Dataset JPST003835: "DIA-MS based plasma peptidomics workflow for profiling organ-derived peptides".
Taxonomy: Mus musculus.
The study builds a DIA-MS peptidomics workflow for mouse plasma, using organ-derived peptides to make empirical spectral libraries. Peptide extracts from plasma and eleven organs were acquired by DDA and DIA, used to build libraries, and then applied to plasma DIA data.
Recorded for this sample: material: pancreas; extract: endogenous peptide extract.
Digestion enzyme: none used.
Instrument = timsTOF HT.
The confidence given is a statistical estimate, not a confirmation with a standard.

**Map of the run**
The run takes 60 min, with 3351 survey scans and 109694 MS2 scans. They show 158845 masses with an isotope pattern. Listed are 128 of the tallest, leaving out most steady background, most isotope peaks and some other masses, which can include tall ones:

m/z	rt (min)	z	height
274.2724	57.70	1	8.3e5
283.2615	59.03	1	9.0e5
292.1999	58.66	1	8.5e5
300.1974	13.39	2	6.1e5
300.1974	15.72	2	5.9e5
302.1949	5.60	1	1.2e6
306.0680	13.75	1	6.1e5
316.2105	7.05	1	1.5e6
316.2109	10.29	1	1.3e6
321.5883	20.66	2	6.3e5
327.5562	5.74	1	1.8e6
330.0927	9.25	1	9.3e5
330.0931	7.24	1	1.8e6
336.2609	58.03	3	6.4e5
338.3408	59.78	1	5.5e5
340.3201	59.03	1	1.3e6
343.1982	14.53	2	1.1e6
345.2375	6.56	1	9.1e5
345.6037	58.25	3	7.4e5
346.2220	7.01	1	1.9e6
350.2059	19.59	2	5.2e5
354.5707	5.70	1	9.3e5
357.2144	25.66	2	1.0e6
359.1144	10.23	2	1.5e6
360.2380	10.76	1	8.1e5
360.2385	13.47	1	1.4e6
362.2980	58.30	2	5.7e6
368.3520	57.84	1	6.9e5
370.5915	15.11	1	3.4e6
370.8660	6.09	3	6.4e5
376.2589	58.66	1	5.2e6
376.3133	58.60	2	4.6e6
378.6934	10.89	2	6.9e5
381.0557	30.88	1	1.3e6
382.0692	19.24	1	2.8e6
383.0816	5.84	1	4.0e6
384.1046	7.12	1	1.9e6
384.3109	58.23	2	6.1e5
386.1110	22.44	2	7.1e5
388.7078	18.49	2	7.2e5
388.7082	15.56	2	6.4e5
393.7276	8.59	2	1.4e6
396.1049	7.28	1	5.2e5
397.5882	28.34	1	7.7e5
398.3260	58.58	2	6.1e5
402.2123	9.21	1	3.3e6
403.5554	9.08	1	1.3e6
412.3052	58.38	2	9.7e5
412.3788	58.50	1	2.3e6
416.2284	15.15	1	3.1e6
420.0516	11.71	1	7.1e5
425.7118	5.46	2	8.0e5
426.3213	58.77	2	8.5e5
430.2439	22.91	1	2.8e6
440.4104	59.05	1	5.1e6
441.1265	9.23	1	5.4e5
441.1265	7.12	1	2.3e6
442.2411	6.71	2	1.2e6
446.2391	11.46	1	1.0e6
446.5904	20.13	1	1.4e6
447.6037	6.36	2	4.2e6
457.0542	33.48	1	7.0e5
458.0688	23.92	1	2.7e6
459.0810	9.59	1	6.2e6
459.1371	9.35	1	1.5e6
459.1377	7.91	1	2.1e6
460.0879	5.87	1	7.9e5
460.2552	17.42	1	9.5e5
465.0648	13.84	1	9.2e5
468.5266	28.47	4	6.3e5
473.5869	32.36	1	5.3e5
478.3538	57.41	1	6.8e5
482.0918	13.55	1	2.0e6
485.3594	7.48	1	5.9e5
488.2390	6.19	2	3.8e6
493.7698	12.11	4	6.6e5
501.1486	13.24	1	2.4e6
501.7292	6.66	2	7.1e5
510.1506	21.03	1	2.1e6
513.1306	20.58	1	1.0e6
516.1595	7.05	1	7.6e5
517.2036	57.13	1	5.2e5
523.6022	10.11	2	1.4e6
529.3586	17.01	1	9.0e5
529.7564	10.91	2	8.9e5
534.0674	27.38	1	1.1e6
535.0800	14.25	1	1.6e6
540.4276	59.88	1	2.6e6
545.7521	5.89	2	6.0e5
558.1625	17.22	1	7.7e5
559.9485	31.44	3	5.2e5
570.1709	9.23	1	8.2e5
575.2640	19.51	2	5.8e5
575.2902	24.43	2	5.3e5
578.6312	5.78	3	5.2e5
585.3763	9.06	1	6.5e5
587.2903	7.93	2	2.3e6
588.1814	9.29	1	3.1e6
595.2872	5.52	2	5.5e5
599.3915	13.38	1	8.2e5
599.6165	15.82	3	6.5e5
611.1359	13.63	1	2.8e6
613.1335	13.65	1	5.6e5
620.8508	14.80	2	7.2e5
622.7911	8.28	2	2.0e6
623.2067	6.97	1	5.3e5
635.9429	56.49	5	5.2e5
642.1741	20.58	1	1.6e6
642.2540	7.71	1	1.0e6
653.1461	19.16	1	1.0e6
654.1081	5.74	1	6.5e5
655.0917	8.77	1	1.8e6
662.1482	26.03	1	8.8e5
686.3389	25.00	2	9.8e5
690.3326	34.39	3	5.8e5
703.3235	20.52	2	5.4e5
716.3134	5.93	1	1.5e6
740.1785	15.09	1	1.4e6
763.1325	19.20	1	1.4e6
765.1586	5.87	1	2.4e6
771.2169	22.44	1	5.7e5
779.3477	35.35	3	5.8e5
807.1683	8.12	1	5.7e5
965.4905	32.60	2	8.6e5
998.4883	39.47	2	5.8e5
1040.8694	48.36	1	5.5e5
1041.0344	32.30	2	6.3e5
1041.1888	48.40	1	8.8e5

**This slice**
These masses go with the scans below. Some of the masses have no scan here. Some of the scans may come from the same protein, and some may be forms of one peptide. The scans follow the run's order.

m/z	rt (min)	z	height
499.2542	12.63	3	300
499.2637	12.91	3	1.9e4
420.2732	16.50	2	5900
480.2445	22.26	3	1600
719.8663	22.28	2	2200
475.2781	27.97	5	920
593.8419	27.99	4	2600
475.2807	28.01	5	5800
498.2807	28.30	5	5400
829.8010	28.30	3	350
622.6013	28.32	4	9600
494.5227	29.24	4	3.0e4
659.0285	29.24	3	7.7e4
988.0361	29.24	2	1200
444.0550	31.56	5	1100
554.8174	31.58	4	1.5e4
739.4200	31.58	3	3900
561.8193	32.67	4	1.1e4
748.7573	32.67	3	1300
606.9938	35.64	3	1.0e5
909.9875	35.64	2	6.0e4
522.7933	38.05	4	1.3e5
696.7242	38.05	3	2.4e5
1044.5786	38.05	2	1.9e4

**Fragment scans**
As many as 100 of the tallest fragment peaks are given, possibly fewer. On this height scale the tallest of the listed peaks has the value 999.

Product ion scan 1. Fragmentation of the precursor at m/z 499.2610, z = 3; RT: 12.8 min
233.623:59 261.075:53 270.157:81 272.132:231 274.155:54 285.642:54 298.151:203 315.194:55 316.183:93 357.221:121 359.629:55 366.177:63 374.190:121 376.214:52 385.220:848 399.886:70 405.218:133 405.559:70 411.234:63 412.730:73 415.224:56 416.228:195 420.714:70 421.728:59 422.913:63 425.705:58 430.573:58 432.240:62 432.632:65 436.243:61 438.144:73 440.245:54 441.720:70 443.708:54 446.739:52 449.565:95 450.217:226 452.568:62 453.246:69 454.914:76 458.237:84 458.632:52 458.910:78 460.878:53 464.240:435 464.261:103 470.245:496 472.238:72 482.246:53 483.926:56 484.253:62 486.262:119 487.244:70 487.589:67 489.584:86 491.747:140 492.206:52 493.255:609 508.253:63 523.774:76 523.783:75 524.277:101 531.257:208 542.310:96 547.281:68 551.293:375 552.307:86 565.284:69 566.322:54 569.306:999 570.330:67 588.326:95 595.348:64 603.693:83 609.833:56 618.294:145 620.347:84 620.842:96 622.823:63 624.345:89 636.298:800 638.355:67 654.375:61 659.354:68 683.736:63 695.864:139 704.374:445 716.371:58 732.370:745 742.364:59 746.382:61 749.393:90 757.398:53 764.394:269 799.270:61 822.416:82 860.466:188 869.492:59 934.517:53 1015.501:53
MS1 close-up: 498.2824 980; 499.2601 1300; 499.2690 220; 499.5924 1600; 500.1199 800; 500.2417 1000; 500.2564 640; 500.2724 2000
Assignments: 450.217 [y4], 636.298 [y5], 764.394 [y6], 464.240 [y7(2+)], 272.132 [b2], 385.220 [b3], 569.306 [b5], 732.370 [b6], 860.466 [b7], 523.774 [b8(2+)], 638.355 [b10(2+)], 695.864 [b11(2+)], 618.294 [y5-H2O], 746.382 [y6-H2O], 374.190 [y6-NH3(2+)], 464.261 [b4-H2O], 551.293 [b5-H2O], 421.728 [b7-H2O(2+)], 357.221 [a3], 704.374 [a6], 493.255 [prec-H2O(3+)], 416.228 [WKT internal], 531.257 [WKTD internal]
Candidate peptides:
  RDIPSYKWKTDS: 0.90
Protein: CUB and zona pellucida-like domain-containing protein 1 (Cuzd1, P70412)

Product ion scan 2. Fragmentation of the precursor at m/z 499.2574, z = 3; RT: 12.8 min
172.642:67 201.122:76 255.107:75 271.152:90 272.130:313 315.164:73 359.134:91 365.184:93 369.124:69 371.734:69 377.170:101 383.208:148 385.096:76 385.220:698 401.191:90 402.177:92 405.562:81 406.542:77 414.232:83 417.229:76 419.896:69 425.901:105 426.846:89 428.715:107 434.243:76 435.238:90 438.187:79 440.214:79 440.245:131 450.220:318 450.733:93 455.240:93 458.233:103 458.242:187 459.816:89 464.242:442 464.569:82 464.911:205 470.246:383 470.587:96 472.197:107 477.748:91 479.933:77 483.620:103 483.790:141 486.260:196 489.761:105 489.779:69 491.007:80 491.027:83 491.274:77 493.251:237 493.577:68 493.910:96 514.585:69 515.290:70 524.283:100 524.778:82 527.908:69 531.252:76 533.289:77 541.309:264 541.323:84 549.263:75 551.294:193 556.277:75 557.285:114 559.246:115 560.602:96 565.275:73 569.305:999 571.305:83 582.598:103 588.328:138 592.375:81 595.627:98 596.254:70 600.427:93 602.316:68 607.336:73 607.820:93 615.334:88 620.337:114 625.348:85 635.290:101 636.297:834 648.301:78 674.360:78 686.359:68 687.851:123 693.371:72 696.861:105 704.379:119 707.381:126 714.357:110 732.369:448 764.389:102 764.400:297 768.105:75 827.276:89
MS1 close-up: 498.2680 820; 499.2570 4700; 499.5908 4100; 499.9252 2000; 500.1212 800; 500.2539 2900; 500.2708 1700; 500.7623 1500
Same precursor as scan 1 and at about the same time. Recurring here: that scan's b3, b5, b6, y4, y5 and y6.
Assignments: 450.220 [y4], 636.297 [y5], 764.389 [y6], 556.277 [y9(2+)], 385.220 [b3], 569.305 [b5], 732.369 [b6], 255.107 [b2-NH3], 551.294 [b5-H2O], 714.357 [b6-H2O], 541.309 [a5], 493.251 [prec-H2O(3+)], 493.577 [prec-NH3(3+)], 565.275 [SYKW internal], 493.910 [prec-NH3(3+) 13C]
Candidate peptides:
  RDIPSYKWKTDS: 0.99
Protein: CUB and zona pellucida-like domain-containing protein 1 (Cuzd1, P70412)

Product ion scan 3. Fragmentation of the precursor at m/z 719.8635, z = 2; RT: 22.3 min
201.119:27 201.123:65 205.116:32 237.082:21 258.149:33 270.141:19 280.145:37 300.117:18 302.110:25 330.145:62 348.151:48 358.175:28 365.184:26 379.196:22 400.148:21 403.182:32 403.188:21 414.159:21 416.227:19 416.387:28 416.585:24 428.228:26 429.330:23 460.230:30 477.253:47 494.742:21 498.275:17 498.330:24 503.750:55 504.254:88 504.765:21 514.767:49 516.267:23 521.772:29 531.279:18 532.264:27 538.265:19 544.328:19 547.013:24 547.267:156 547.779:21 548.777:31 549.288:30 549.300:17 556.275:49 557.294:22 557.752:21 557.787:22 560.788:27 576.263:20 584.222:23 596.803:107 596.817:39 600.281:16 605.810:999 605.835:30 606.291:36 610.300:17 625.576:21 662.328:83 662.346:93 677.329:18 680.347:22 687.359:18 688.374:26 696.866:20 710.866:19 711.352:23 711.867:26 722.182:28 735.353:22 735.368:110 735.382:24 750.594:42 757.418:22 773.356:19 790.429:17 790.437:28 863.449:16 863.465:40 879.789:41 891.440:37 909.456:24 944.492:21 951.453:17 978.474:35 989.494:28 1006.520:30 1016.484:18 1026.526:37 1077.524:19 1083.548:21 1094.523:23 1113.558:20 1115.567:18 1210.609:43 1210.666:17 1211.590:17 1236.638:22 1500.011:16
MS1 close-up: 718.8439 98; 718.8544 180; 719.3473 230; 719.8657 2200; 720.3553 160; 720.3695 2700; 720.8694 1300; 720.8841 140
Assignments: 205.116 [y2], 549.288 [y5], 735.368 [y6], 863.465 [y7], 1026.526 [y8], 1113.558 [y9], 1210.609 [y10], 605.810 [y10(2+)], 662.346 [y11(2+)], 576.263 [b5], 403.182 [y4-H2O], 531.279 [y5-H2O], 532.264 [y5-NH3], 504.765 [y8-H2O(2+)], 548.777 [y9-NH3(2+)], 596.803 [y10-H2O(2+)], 201.123 [a2], 710.866 [prec-H2O(2+)], 711.352 [prec-NH3(2+)], 379.196 [SYK internal], 416.227 [WKT internal], 544.328 [KWKT internal], 662.328 [PSYKW internal], 790.429 [PSYKWK internal]
Candidate peptides:
  DIPSYKWKTDSV: 0.99
Protein: CUB and zona pellucida-like domain-containing protein 1 (Cuzd1, P70412)

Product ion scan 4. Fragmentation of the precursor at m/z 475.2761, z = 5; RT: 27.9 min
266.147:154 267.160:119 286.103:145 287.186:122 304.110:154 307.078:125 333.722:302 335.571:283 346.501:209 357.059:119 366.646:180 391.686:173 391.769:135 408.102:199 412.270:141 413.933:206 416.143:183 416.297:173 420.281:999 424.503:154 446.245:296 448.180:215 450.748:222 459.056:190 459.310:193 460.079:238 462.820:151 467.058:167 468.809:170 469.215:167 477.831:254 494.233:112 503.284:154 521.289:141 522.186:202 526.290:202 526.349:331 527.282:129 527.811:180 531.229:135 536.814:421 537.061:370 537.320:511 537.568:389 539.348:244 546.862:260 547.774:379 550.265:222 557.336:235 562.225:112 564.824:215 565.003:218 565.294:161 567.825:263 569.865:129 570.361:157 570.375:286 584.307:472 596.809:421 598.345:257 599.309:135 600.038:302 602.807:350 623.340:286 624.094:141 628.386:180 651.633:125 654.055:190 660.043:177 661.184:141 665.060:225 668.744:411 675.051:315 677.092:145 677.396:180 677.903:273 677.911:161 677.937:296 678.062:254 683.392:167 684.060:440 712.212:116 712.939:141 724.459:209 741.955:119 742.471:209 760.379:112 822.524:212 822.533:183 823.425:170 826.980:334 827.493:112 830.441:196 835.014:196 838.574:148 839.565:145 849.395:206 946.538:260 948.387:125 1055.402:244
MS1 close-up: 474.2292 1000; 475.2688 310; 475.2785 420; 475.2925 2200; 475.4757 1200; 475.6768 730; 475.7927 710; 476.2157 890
Assignments: 416.297 [y3], 391.769 [y6(2+)], 839.565 [y7], 420.281 [y7(2+)], 526.349 [y9(2+)], 569.865 [y10(2+)], 677.911 [y12(2+)], 741.955 [y13(2+)], 835.014 [y14(2+)], 654.055 [y16(3+)], 822.533 [y7-NH3]
Candidate peptides:
  DIPSYKWKTDSVIGPIRLKR: 0.90
Protein: CUB and zona pellucida-like domain-containing protein 1 (Cuzd1, P70412)

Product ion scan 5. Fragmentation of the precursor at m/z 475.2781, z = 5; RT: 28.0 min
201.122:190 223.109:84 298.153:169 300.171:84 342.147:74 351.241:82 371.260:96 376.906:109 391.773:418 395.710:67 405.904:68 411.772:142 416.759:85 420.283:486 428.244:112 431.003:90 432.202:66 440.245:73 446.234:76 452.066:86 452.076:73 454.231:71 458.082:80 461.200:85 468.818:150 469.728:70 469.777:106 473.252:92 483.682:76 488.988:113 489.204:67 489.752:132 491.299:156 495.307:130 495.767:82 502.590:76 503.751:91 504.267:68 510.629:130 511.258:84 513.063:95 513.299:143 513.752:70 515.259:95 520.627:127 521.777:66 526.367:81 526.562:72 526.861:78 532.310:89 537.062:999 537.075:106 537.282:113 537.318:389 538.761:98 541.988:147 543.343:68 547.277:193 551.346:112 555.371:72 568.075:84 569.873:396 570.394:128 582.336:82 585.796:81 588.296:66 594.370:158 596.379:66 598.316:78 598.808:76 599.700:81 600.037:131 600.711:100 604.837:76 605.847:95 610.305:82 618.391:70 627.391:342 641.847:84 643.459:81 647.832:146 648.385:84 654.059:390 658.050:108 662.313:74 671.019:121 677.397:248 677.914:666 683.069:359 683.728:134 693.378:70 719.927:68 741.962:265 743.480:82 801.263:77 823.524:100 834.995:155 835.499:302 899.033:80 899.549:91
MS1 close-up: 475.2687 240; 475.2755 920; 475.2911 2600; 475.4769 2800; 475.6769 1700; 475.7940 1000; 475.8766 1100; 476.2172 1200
The same precursor as scan 4 and at about the same time. Shared peaks include scan 4's y6(2+), y7(2+), y10(2+), y12(2+), y13(2+), y14(2+) and y16(3+).
Assignments: 391.773 [y6(2+)], 420.283 [y7(2+)], 526.367 [y9(2+)], 351.241 [y9(3+)], 569.873 [y10(2+)], 627.391 [y11(2+)], 677.914 [y12(2+)], 741.962 [y13(2+)], 834.995 [y14(2+)], 899.033 [y15(2+)], 599.700 [y15(3+)], 654.059 [y16(3+)], 683.069 [y17(3+)], 555.371 [y4-NH3], 411.772 [y7-NH3(2+)], 618.391 [y11-H2O(2+)], 201.122 [a2], 600.037 [y15(3+) 13C], 835.499 [y14(2+) 13C]
Candidate peptides:
  DIPSYKWKTDSVIGPIRLKR: 0.99
Protein: CUB and zona pellucida-like domain-containing protein 1 (Cuzd1, P70412)

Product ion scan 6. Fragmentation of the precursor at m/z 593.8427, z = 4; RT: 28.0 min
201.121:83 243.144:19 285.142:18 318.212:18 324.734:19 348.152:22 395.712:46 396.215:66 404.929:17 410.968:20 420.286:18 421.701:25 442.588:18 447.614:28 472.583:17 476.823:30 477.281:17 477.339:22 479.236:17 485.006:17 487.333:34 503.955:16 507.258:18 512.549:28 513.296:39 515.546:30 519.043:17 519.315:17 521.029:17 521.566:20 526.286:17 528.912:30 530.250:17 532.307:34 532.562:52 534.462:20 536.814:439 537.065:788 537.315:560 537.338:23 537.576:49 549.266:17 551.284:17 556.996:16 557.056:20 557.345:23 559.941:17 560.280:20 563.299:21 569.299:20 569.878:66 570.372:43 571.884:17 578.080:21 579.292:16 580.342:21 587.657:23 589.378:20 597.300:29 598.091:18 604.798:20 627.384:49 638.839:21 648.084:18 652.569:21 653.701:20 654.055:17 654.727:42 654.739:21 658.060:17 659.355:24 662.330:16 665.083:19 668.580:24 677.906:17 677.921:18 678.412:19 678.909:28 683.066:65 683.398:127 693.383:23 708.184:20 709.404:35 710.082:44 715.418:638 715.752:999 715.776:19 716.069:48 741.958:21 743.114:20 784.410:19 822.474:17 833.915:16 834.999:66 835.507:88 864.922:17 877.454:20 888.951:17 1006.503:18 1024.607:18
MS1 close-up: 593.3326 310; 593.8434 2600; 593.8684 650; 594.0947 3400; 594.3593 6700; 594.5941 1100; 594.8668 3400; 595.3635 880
Same neutral mass as scan 4, at another charge and at about the same time. Shared peaks include scan 4's y7(2+), y10(2+), y12(2+), y13(2+), y14(2+) and y16(3+).
Assignments: 420.286 [y7(2+)], 476.823 [y8(2+)], 318.212 [y8(3+)], 569.878 [y10(2+)], 627.384 [y11(2+)], 677.906 [y12(2+)], 741.958 [y13(2+)], 834.999 [y14(2+)], 556.996 [y14(3+)], 654.055 [y16(3+)], 683.066 [y17(3+)], 512.549 [y17(4+)], 715.418 [y18(3+)], 536.814 [y18(4+)], 563.299 [b15(3+)], 551.284 [b9-H2O(2+)], 201.121 [a2], 537.065 [y18(4+) 13C], 537.315 [y18(4+) 13C2], 678.412 [y12(2+) 13C], 678.909 [y12(2+) 13C2], 683.398 [y17(3+) 13C], 715.752 [y18(3+) 13C], 835.507 [y14(2+) 13C]
Candidate peptides:
  DIPSYKWKTDSVIGPIRLKR: 0.99
Protein: CUB and zona pellucida-like domain-containing protein 1 (Cuzd1, P70412)

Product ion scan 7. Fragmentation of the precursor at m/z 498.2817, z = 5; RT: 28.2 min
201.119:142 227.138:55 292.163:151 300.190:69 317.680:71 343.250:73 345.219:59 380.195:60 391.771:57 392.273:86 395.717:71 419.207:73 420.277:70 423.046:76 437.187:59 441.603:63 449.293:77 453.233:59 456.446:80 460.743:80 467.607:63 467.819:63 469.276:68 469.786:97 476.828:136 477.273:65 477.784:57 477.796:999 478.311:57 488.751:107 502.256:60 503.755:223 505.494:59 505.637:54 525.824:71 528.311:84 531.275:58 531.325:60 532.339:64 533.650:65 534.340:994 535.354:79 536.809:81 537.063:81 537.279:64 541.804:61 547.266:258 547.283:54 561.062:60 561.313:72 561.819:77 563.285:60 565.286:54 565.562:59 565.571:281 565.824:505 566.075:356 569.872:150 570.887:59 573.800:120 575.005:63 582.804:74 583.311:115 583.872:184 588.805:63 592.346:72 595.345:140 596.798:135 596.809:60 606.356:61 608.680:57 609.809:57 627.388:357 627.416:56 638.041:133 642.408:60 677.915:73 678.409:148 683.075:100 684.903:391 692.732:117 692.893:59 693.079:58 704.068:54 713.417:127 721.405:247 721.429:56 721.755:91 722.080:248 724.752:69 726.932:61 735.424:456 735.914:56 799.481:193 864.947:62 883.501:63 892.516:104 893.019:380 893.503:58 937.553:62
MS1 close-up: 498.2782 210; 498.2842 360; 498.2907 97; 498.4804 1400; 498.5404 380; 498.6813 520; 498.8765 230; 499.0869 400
Compared with scan 5, the neutral mass is about 115.02 Da heavier. Moved by the same mass, divided by the ion's charge: that scan's y6(2+) to 449.293 (y7(2+) here), y7(2+) to 477.796 (y8(2+) here), y9(2+) to 583.872 (y10(2+) here), y10(2+) to 627.388 (y11(2+) here), y11(2+) to 684.903 (y12(2+) here).
Assignments: 531.325 [y4], 449.293 [y7(2+)], 477.796 [y8(2+)], 534.340 [y9(2+)], 583.872 [y10(2+)], 627.388 [y11(2+)], 684.903 [y12(2+)], 735.424 [y13(2+)], 799.481 [y14(2+)], 892.516 [y15(2+)], 595.345 [y15(3+)], 638.041 [y16(3+)], 721.405 [y18(3+)], 563.285 [b15(3+)], 937.553 [y8-NH3], 469.276 [y8-NH3(2+)], 525.824 [y9-NH3(2+)], 883.501 [y15-H2O(2+)], 300.190 [SVI internal]
Candidate peptides:
  DIPSYKWKTDSVIGPIRLKRD: 0.99
Protein: CUB and zona pellucida-like domain-containing protein 1 (Cuzd1, P70412)

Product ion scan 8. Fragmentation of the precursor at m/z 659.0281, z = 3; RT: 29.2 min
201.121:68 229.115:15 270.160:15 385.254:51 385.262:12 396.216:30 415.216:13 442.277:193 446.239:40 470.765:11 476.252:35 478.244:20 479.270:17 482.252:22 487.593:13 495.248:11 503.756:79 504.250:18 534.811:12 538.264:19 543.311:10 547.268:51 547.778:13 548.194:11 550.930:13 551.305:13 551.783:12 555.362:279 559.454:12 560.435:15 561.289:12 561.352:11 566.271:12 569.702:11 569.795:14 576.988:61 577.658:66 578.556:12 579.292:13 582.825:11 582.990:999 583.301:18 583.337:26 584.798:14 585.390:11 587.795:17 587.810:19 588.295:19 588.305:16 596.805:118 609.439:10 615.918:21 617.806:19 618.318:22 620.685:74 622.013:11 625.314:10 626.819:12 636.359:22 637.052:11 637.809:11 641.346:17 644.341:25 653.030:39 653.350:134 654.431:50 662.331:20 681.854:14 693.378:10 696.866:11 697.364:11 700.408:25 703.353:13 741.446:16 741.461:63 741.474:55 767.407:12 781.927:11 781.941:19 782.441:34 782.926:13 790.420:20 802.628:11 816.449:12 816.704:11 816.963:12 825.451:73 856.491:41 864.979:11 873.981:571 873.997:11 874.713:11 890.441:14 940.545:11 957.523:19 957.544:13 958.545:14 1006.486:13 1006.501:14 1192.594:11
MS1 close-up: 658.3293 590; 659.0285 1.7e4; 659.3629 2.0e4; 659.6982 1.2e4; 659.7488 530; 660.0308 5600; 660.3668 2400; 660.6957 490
Against scan 6, this peptide measures about 397.28 Da lighter. Moved by the same mass, divided by the ion's charge: scan 6's y12(2+) to 479.270 (y9(2+) here), y13(2+) to 543.311 (y10(2+) here), y14(2+) to 636.359 (y11(2+) here), y18(3+) to 582.990 (y15(3+) here).
Assignments: 385.254 [y3], 442.277 [y4], 555.362 [y5], 654.431 [y6], 741.461 [y7], 856.491 [y8], 957.544 [y9], 479.270 [y9(2+)], 543.311 [y10(2+)], 636.359 [y11(2+)], 700.408 [y12(2+)], 781.941 [y13(2+)], 825.451 [y14(2+)], 873.981 [y15(2+)], 582.990 [y15(3+)], 620.685 [y16(3+)], 229.115 [b2], 890.441 [b7], 617.806 [b10(2+)], 767.407 [b13(2+)], 470.765 [y9-NH3(2+)], 534.811 [y10-NH3(2+)], 816.449 [y14-H2O(2+)], 864.979 [y15-H2O(2+)], 551.783 [b9-NH3(2+)], 201.121 [a2], 653.030 [prec-H2O(3+)], 653.350 [prec-NH3(3+)], 415.216 [DSVI internal], 476.252 [PSYK internal], 478.244 [YKW internal], 662.331 [PSYKW internal], 790.420 [PSYKWK internal], 782.441 [y13(2+) 13C], 958.545 [y9 13C]
Candidate peptides:
  DIPSYKWKTDSVIGPIR: 0.99
Protein: CUB and zona pellucida-like domain-containing protein 1 (Cuzd1, P70412)

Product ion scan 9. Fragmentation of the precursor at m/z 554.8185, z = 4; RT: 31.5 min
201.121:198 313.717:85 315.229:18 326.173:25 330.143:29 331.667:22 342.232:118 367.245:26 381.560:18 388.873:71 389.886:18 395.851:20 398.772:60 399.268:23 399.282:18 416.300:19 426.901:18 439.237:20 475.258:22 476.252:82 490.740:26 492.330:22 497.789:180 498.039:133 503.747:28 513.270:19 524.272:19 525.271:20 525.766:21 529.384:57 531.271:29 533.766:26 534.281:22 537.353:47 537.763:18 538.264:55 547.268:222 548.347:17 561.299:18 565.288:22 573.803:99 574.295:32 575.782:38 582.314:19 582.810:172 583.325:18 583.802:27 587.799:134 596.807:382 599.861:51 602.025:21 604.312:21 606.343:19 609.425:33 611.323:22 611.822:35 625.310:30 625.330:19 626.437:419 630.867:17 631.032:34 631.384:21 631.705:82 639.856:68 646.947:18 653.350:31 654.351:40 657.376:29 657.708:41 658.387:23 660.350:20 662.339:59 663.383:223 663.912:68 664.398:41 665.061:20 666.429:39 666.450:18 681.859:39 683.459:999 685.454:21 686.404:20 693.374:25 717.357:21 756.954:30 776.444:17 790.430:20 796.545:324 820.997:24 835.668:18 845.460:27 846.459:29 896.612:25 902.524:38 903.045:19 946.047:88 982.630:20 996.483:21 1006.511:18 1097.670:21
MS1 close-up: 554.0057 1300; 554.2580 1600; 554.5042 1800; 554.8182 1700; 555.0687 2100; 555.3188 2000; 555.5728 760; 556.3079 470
Against scan 6, the neutral mass is about 156.10 Da lighter. Shifted by that mass, divided by the ion's charge: that scan's y7(2+) to 342.232 (y6(2+) here), y8(2+) to 398.772 (y7(2+) here), y12(2+) to 599.861 (y11(2+) here), y13(2+) to 663.912 (y12(2+) here), y14(2+) to 756.954 (y13(2+) here).
Assignments: 416.300 [y3], 529.384 [y4], 626.437 [y5], 313.717 [y5(2+)], 683.459 [y6], 342.232 [y6(2+)], 796.545 [y7], 398.772 [y7(2+)], 982.630 [y9], 1097.670 [y10], 599.861 [y11(2+)], 663.912 [y12(2+)], 756.954 [y13(2+)], 820.997 [y14(2+)], 902.524 [y15(2+)], 602.025 [y15(3+)], 946.047 [y16(2+)], 631.032 [y16(3+)], 663.383 [y17(3+)], 497.789 [y17(4+)], 326.173 [b3], 399.268 [y3-NH3], 666.429 [y6-NH3], 201.121 [a2], 367.245 [PIR internal], 476.252 [PSYK internal], 606.343 [YKWK internal], 790.430 [PSYKWK internal], 498.039 [y17(4+) 13C]
Candidate peptides:
  DIPSYKWKTDSVIGPIRLK: 0.99
Protein: CUB and zona pellucida-like domain-containing protein 1 (Cuzd1, P70412)

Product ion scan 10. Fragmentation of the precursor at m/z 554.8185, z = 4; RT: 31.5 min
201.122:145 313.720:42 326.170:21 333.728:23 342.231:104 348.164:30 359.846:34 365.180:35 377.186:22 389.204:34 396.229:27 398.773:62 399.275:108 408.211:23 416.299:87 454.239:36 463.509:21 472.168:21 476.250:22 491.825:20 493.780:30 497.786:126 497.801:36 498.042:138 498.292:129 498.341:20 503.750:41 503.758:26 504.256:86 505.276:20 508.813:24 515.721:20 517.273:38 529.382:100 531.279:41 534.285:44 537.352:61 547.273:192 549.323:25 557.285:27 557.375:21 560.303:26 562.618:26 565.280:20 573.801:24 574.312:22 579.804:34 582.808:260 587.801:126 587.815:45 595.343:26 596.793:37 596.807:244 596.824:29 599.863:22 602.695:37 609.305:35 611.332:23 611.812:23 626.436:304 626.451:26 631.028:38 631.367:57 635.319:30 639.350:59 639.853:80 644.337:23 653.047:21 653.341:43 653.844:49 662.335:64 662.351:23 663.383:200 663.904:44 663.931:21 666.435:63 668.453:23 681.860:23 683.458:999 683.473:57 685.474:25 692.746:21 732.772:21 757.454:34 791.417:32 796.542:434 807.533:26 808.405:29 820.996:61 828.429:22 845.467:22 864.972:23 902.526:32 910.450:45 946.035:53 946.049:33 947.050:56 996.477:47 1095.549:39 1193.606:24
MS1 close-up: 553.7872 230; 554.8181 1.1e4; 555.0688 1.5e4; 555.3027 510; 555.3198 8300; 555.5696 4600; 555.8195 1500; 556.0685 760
The same precursor as scan 9 and at about the same time. The peaks in common include that scan's y11(2+), y12(2+), y14(2+), y15(2+), y16(2+), y16(3+), y17(3+) and y17(4+).
Assignments: 416.299 [y3], 529.382 [y4], 626.436 [y5], 313.720 [y5(2+)], 683.458 [y6], 342.231 [y6(2+)], 796.542 [y7], 398.773 [y7(2+)], 491.825 [y9(2+)], 599.863 [y11(2+)], 663.904 [y12(2+)], 820.996 [y14(2+)], 902.526 [y15(2+)], 946.049 [y16(2+)], 631.028 [y16(3+)], 663.383 [y17(3+)], 497.786 [y17(4+)], 326.170 [b3], 560.303 [b9(2+)], 399.275 [y3-NH3], 666.435 [y6-NH3], 609.305 [b10-NH3(2+)], 201.122 [a2], 476.250 [PSYK internal], 565.280 [SYKW internal], 631.367 [y16(3+) 13C]
Candidate peptides:
  DIPSYKWKTDSVIGPIRLK: 0.99
Protein: CUB and zona pellucida-like domain-containing protein 1 (Cuzd1, P70412)

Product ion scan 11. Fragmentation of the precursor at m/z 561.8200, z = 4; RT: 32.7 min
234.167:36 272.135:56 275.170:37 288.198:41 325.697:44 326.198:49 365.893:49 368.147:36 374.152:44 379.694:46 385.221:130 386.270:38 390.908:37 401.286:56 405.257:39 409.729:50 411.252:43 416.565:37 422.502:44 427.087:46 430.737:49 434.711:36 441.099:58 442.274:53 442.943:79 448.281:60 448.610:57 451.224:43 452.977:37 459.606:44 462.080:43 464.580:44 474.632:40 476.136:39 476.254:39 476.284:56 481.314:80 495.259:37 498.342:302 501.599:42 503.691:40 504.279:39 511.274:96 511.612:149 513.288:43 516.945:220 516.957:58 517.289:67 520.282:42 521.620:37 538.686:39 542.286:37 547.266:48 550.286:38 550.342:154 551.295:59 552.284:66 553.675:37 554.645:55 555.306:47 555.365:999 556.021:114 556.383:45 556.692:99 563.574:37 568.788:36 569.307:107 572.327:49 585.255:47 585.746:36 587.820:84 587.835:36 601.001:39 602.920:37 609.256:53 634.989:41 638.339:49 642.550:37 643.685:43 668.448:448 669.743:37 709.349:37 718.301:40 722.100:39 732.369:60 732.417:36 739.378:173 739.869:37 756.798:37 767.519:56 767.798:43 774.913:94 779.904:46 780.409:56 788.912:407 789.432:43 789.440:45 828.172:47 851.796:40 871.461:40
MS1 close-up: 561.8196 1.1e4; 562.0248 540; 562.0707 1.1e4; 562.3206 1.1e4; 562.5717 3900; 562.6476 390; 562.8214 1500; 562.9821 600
Relative to scan 1, the neutral mass is about 748.49 Da heavier. Shared peaks include scan 1's b2, b3, b5 and b6.
Assignments: 401.286 [y3], 498.342 [y4], 555.365 [y5], 668.448 [y6], 767.519 [y7], 272.135 [b2], 385.221 [b3], 569.307 [b5], 732.369 [b6], 430.737 [b7(2+)], 587.820 [b9(2+)], 638.339 [b10(2+)], 739.378 [b12(2+)], 788.912 [b13(2+)], 481.314 [y4-NH3], 476.284 [y9-H2O(2+)], 551.295 [b5-H2O], 552.284 [b5-NH3], 779.904 [b13-H2O(2+)], 780.409 [b13-NH3(2+)], 476.254 [PSYK internal]
Candidate peptides:
  RDIPSYKWKTDSVIGPIRL: 0.99
Protein: CUB and zona pellucida-like domain-containing protein 1 (Cuzd1, P70412)

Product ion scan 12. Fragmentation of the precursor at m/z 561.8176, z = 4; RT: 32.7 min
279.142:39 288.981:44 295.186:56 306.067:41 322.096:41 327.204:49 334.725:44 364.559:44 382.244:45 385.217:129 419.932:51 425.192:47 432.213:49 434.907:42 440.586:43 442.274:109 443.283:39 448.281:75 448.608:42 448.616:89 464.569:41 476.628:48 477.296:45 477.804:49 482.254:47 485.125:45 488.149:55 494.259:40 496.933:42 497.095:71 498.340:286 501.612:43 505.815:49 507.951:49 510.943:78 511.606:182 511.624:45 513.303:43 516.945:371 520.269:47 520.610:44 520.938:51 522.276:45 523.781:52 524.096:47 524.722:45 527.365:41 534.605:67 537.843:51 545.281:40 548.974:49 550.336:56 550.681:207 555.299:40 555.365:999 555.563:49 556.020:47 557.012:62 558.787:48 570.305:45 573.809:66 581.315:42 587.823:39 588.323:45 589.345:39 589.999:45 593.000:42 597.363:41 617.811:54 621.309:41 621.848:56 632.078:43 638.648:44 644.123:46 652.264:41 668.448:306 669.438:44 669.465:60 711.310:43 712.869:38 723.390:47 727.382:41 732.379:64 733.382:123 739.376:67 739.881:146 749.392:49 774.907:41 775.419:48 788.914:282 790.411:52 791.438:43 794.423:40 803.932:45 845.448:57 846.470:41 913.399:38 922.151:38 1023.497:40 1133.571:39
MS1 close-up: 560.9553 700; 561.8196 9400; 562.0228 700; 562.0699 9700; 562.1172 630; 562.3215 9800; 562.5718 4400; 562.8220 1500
Same precursor as scan 11 and at about the same time. Recurring here: that scan's b3, b6, b9(2+), b12(2+), b13(2+), y4, y5 and y6.
Assignments: 498.340 [y4], 555.365 [y5], 668.448 [y6], 334.725 [y6(2+)], 588.323 [y15(3+)], 385.217 [b3], 732.379 [b6], 523.781 [b8(2+)], 587.823 [b9(2+)], 739.376 [b12(2+)], 788.914 [b13(2+)], 845.448 [b14(2+)], 432.213 [KTDS internal]
Candidate peptides:
  RDIPSYKWKTDSVIGPIRL: 0.99
Protein: CUB and zona pellucida-like domain-containing protein 1 (Cuzd1, P70412)

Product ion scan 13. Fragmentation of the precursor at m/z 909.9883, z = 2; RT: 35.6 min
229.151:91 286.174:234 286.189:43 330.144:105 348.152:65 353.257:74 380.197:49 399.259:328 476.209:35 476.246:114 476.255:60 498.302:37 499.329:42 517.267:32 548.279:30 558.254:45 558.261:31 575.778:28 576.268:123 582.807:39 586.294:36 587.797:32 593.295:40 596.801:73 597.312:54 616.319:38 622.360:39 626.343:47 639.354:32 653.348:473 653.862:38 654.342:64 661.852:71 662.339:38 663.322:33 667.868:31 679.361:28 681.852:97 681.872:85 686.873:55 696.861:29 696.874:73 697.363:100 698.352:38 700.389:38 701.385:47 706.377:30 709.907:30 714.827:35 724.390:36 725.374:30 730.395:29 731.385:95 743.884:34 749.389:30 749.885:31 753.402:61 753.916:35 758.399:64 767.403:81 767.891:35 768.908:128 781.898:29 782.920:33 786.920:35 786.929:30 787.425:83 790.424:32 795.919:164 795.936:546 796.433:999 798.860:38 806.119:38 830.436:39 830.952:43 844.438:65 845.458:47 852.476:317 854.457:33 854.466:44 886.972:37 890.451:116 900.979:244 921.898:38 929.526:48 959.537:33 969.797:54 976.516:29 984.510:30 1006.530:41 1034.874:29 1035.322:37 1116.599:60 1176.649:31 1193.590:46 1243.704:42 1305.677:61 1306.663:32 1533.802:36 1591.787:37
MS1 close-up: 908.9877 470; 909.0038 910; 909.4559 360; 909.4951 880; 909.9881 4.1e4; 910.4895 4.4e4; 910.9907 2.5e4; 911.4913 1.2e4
Relative to scan 8, this peptide measures about 156.10 Da lighter. Shared peaks include scan 8's b7 and b13(2+). Moved by the same mass, divided by the ion's charge: scan 8's y3 to 229.151 (y2 here), y4 to 286.174 (y3 here), y5 to 399.259 (y4 here), y8 to 700.389 (y7 here), y12(2+) to 622.360 (y11(2+) here).
Assignments: 229.151 [y2], 286.174 [y3], 399.259 [y4], 700.389 [y7], 929.526 [y9], 1243.704 [y11], 622.360 [y11(2+)], 795.936 [y14(2+)], 852.476 [y15(2+)], 576.268 [b5], 890.451 [b7], 1533.802 [b13], 767.403 [b13(2+)], 795.919 [b14(2+)], 844.438 [b15(2+)], 786.929 [y14-H2O(2+)], 787.425 [y14-NH3(2+)], 558.254 [b5-H2O], 758.399 [b13-H2O(2+)], 786.920 [b14-H2O(2+)], 900.979 [prec-H2O(2+)], 476.255 [PSYK internal], 790.424 [PSYKWK internal], 796.433 [y14(2+) 13C]
Candidate peptides:
  DIPSYKWKTDSVIGPI: 0.99
Protein: CUB and zona pellucida-like domain-containing protein 1 (Cuzd1, P70412)

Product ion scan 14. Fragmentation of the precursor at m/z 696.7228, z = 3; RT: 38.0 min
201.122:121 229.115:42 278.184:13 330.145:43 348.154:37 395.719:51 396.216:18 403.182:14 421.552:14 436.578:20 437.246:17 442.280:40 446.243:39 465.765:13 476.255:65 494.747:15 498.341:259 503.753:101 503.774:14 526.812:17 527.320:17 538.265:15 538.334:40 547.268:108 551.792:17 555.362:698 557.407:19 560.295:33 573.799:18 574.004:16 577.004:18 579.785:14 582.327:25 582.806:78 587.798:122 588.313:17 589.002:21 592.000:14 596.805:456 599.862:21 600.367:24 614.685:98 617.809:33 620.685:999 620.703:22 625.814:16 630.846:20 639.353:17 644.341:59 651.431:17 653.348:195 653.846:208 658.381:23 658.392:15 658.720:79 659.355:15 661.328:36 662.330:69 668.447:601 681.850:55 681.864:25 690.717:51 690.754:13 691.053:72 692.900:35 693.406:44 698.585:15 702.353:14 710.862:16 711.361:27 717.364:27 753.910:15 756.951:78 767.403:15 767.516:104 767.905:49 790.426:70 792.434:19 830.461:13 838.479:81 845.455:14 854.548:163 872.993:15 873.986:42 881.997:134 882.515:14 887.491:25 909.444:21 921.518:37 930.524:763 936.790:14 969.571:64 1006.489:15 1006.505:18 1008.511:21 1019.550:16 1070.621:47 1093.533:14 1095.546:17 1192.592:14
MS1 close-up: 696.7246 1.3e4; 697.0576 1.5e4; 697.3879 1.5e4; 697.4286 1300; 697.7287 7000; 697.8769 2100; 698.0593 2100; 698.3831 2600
Relative to scan 8, the neutral mass is about 113.08 Da heavier. Recurring here: scan 8's b10(2+) and b13(2+). Moved by the same mass: that scan's y3 to 498.341 (y4 here), y4 to 555.362 (y5 here), y5 to 668.447 (y6 here), y6 to 767.516 (y7 here), y7 to 854.548 (y8 here).
Assignments: 498.341 [y4], 555.362 [y5], 278.184 [y5(2+)], 668.447 [y6], 767.516 [y7], 854.548 [y8], 969.571 [y9], 1070.621 [y10], 599.862 [y11(2+)], 692.900 [y12(2+)], 756.951 [y13(2+)], 838.479 [y14(2+)], 881.997 [y15(2+)], 930.524 [y16(2+)], 620.685 [y16(3+)], 658.381 [y17(3+)], 560.295 [b9(2+)], 617.809 [b10(2+)], 661.328 [b11(2+)], 710.862 [b12(2+)], 767.403 [b13(2+)], 538.334 [y5-NH3], 526.812 [y10-H2O(2+)], 872.993 [y15-H2O(2+)], 921.518 [y16-H2O(2+)], 702.353 [b12-NH3(2+)], 201.122 [a2], 690.717 [prec-H2O(3+)], 691.053 [prec-NH3(3+)], 330.145 [PSY-H2O internal], 348.154 [PSY internal], 403.182 [TDSV internal], 662.330 [PSYKW internal], 790.426 [PSYKWK internal], 600.367 [y11(2+) 13C], 693.406 [y12(2+) 13C], 711.361 [b12(2+) 13C]
Candidate peptides:
  DIPSYKWKTDSVIGPIRL: 0.99
Protein: CUB and zona pellucida-like domain-containing protein 1 (Cuzd1, P70412)

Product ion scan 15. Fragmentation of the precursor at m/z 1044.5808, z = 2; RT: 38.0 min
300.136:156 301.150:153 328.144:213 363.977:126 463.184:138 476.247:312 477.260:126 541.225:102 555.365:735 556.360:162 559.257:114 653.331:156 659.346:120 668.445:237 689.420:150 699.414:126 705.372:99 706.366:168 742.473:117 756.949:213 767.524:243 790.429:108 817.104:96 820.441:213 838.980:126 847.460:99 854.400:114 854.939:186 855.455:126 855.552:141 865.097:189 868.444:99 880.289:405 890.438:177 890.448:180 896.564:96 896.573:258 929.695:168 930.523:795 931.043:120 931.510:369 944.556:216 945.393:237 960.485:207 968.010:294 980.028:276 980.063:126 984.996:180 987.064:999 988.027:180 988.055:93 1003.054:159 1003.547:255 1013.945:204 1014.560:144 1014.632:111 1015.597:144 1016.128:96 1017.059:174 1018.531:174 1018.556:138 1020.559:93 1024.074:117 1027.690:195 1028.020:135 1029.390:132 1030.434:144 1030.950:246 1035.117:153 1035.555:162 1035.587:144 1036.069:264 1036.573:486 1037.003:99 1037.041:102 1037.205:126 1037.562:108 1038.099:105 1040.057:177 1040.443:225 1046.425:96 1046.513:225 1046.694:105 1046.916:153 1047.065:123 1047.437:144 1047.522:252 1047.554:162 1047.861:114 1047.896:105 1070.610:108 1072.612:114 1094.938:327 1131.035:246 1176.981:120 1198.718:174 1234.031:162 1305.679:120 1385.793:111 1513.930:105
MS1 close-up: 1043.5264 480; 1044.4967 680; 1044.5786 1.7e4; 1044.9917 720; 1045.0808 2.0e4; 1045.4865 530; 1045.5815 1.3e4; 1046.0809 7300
The same neutral mass as scan 14, at another charge and at about the same time. Recurring here: that scan's y5, y6, y7, y10, y13(2+) and y16(2+).
Assignments: 555.365 [y5], 668.445 [y6], 767.524 [y7], 1070.610 [y10], 1198.718 [y11], 756.949 [y13(2+)], 930.523 [y16(2+)], 987.064 [y17(2+)], 890.438 [b7], 1018.531 [b8], 1035.587 [prec-H2O(2+)], 1036.069 [prec-NH3(2+)], 476.247 [PSYK internal], 790.429 [PSYKWK internal], 1036.573 [prec-NH3(2+) 13C]
Candidate peptides:
  DIPSYKWKTDSVIGPIRL: 0.90
Protein: CUB and zona pellucida-like domain-containing protein 1 (Cuzd1, P70412)

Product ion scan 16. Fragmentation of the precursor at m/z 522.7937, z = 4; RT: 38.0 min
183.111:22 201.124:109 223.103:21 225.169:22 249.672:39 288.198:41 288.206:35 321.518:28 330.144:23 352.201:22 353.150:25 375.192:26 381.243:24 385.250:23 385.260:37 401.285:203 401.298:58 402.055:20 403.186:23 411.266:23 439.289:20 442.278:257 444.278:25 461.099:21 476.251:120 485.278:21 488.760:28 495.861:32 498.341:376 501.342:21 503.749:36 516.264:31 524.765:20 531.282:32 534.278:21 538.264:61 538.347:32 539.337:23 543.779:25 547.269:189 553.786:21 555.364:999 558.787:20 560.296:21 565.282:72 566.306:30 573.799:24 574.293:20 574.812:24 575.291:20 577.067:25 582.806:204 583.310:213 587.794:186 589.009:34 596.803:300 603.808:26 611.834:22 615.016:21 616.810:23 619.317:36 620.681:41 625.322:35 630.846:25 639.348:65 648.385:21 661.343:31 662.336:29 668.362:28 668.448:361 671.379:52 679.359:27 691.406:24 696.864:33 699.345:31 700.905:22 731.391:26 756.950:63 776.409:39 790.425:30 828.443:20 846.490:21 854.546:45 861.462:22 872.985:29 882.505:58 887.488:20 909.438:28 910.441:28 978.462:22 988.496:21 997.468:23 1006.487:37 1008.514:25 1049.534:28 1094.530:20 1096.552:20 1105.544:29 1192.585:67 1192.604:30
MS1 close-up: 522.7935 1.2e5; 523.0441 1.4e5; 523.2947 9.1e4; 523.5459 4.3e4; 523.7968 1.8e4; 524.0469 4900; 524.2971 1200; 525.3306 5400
Same neutral mass as scan 14, in a different charge state and at about the same time. Shared peaks include scan 14's b9(2+), y4, y5, y6, y8, y13(2+) and y16(3+).
Assignments: 288.206 [y2], 401.285 [y3], 498.341 [y4], 249.672 [y4(2+)], 555.364 [y5], 668.448 [y6], 854.546 [y8], 756.950 [y13(2+)], 620.681 [y16(3+)], 560.296 [b9(2+)], 872.985 [y15-H2O(2+)], 201.124 [a2], 403.186 [TDSV internal], 476.251 [PSYK internal], 662.336 [PSYKW internal], 790.425 [PSYKWK internal]
Candidate peptides:
  DIPSYKWKTDSVIGPIRL: 0.99
Protein: CUB and zona pellucida-like domain-containing protein 1 (Cuzd1, P70412)

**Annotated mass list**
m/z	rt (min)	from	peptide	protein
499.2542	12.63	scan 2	RDIPSYKWKTDS	Cuzd1
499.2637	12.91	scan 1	RDIPSYKWKTDS	Cuzd1
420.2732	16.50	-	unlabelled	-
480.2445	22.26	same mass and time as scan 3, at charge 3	DIPSYKWKTDSV	Cuzd1
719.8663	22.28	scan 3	DIPSYKWKTDSV	Cuzd1
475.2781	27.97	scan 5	DIPSYKWKTDSVIGPIRLKR	Cuzd1
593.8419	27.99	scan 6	DIPSYKWKTDSVIGPIRLKR	Cuzd1
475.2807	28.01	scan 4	DIPSYKWKTDSVIGPIRLKR	Cuzd1
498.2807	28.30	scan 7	DIPSYKWKTDSVIGPIRLKRD	Cuzd1
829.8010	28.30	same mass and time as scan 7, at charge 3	DIPSYKWKTDSVIGPIRLKRD	Cuzd1
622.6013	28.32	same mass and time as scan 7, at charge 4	DIPSYKWKTDSVIGPIRLKRD	Cuzd1
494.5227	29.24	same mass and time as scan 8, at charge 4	DIPSYKWKTDSVIGPIR	Cuzd1
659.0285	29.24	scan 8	DIPSYKWKTDSVIGPIR	Cuzd1
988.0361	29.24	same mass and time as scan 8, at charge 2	DIPSYKWKTDSVIGPIR	Cuzd1
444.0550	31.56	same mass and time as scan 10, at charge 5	DIPSYKWKTDSVIGPIRLK	Cuzd1
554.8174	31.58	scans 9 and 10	DIPSYKWKTDSVIGPIRLK	Cuzd1
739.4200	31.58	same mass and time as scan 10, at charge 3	DIPSYKWKTDSVIGPIRLK	Cuzd1
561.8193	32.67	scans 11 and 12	RDIPSYKWKTDSVIGPIRL	Cuzd1
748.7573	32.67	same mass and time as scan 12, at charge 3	RDIPSYKWKTDSVIGPIRL	Cuzd1
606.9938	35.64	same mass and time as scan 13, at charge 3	DIPSYKWKTDSVIGPI	Cuzd1
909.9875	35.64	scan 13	DIPSYKWKTDSVIGPI	Cuzd1
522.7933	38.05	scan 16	DIPSYKWKTDSVIGPIRL	Cuzd1
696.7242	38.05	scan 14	DIPSYKWKTDSVIGPIRL	Cuzd1
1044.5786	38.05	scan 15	DIPSYKWKTDSVIGPIRL	Cuzd1

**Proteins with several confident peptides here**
- Scans 1, 2, 3, 4, 5, 6, 7, 8, 9, 10, 11, 12, 13, 14, 15 and 16: 9 peptides of CUB and zona pellucida-like domain-containing protein 1 (Cuzd1, P70412). These scans cover residues 522-543 of its 607 residues.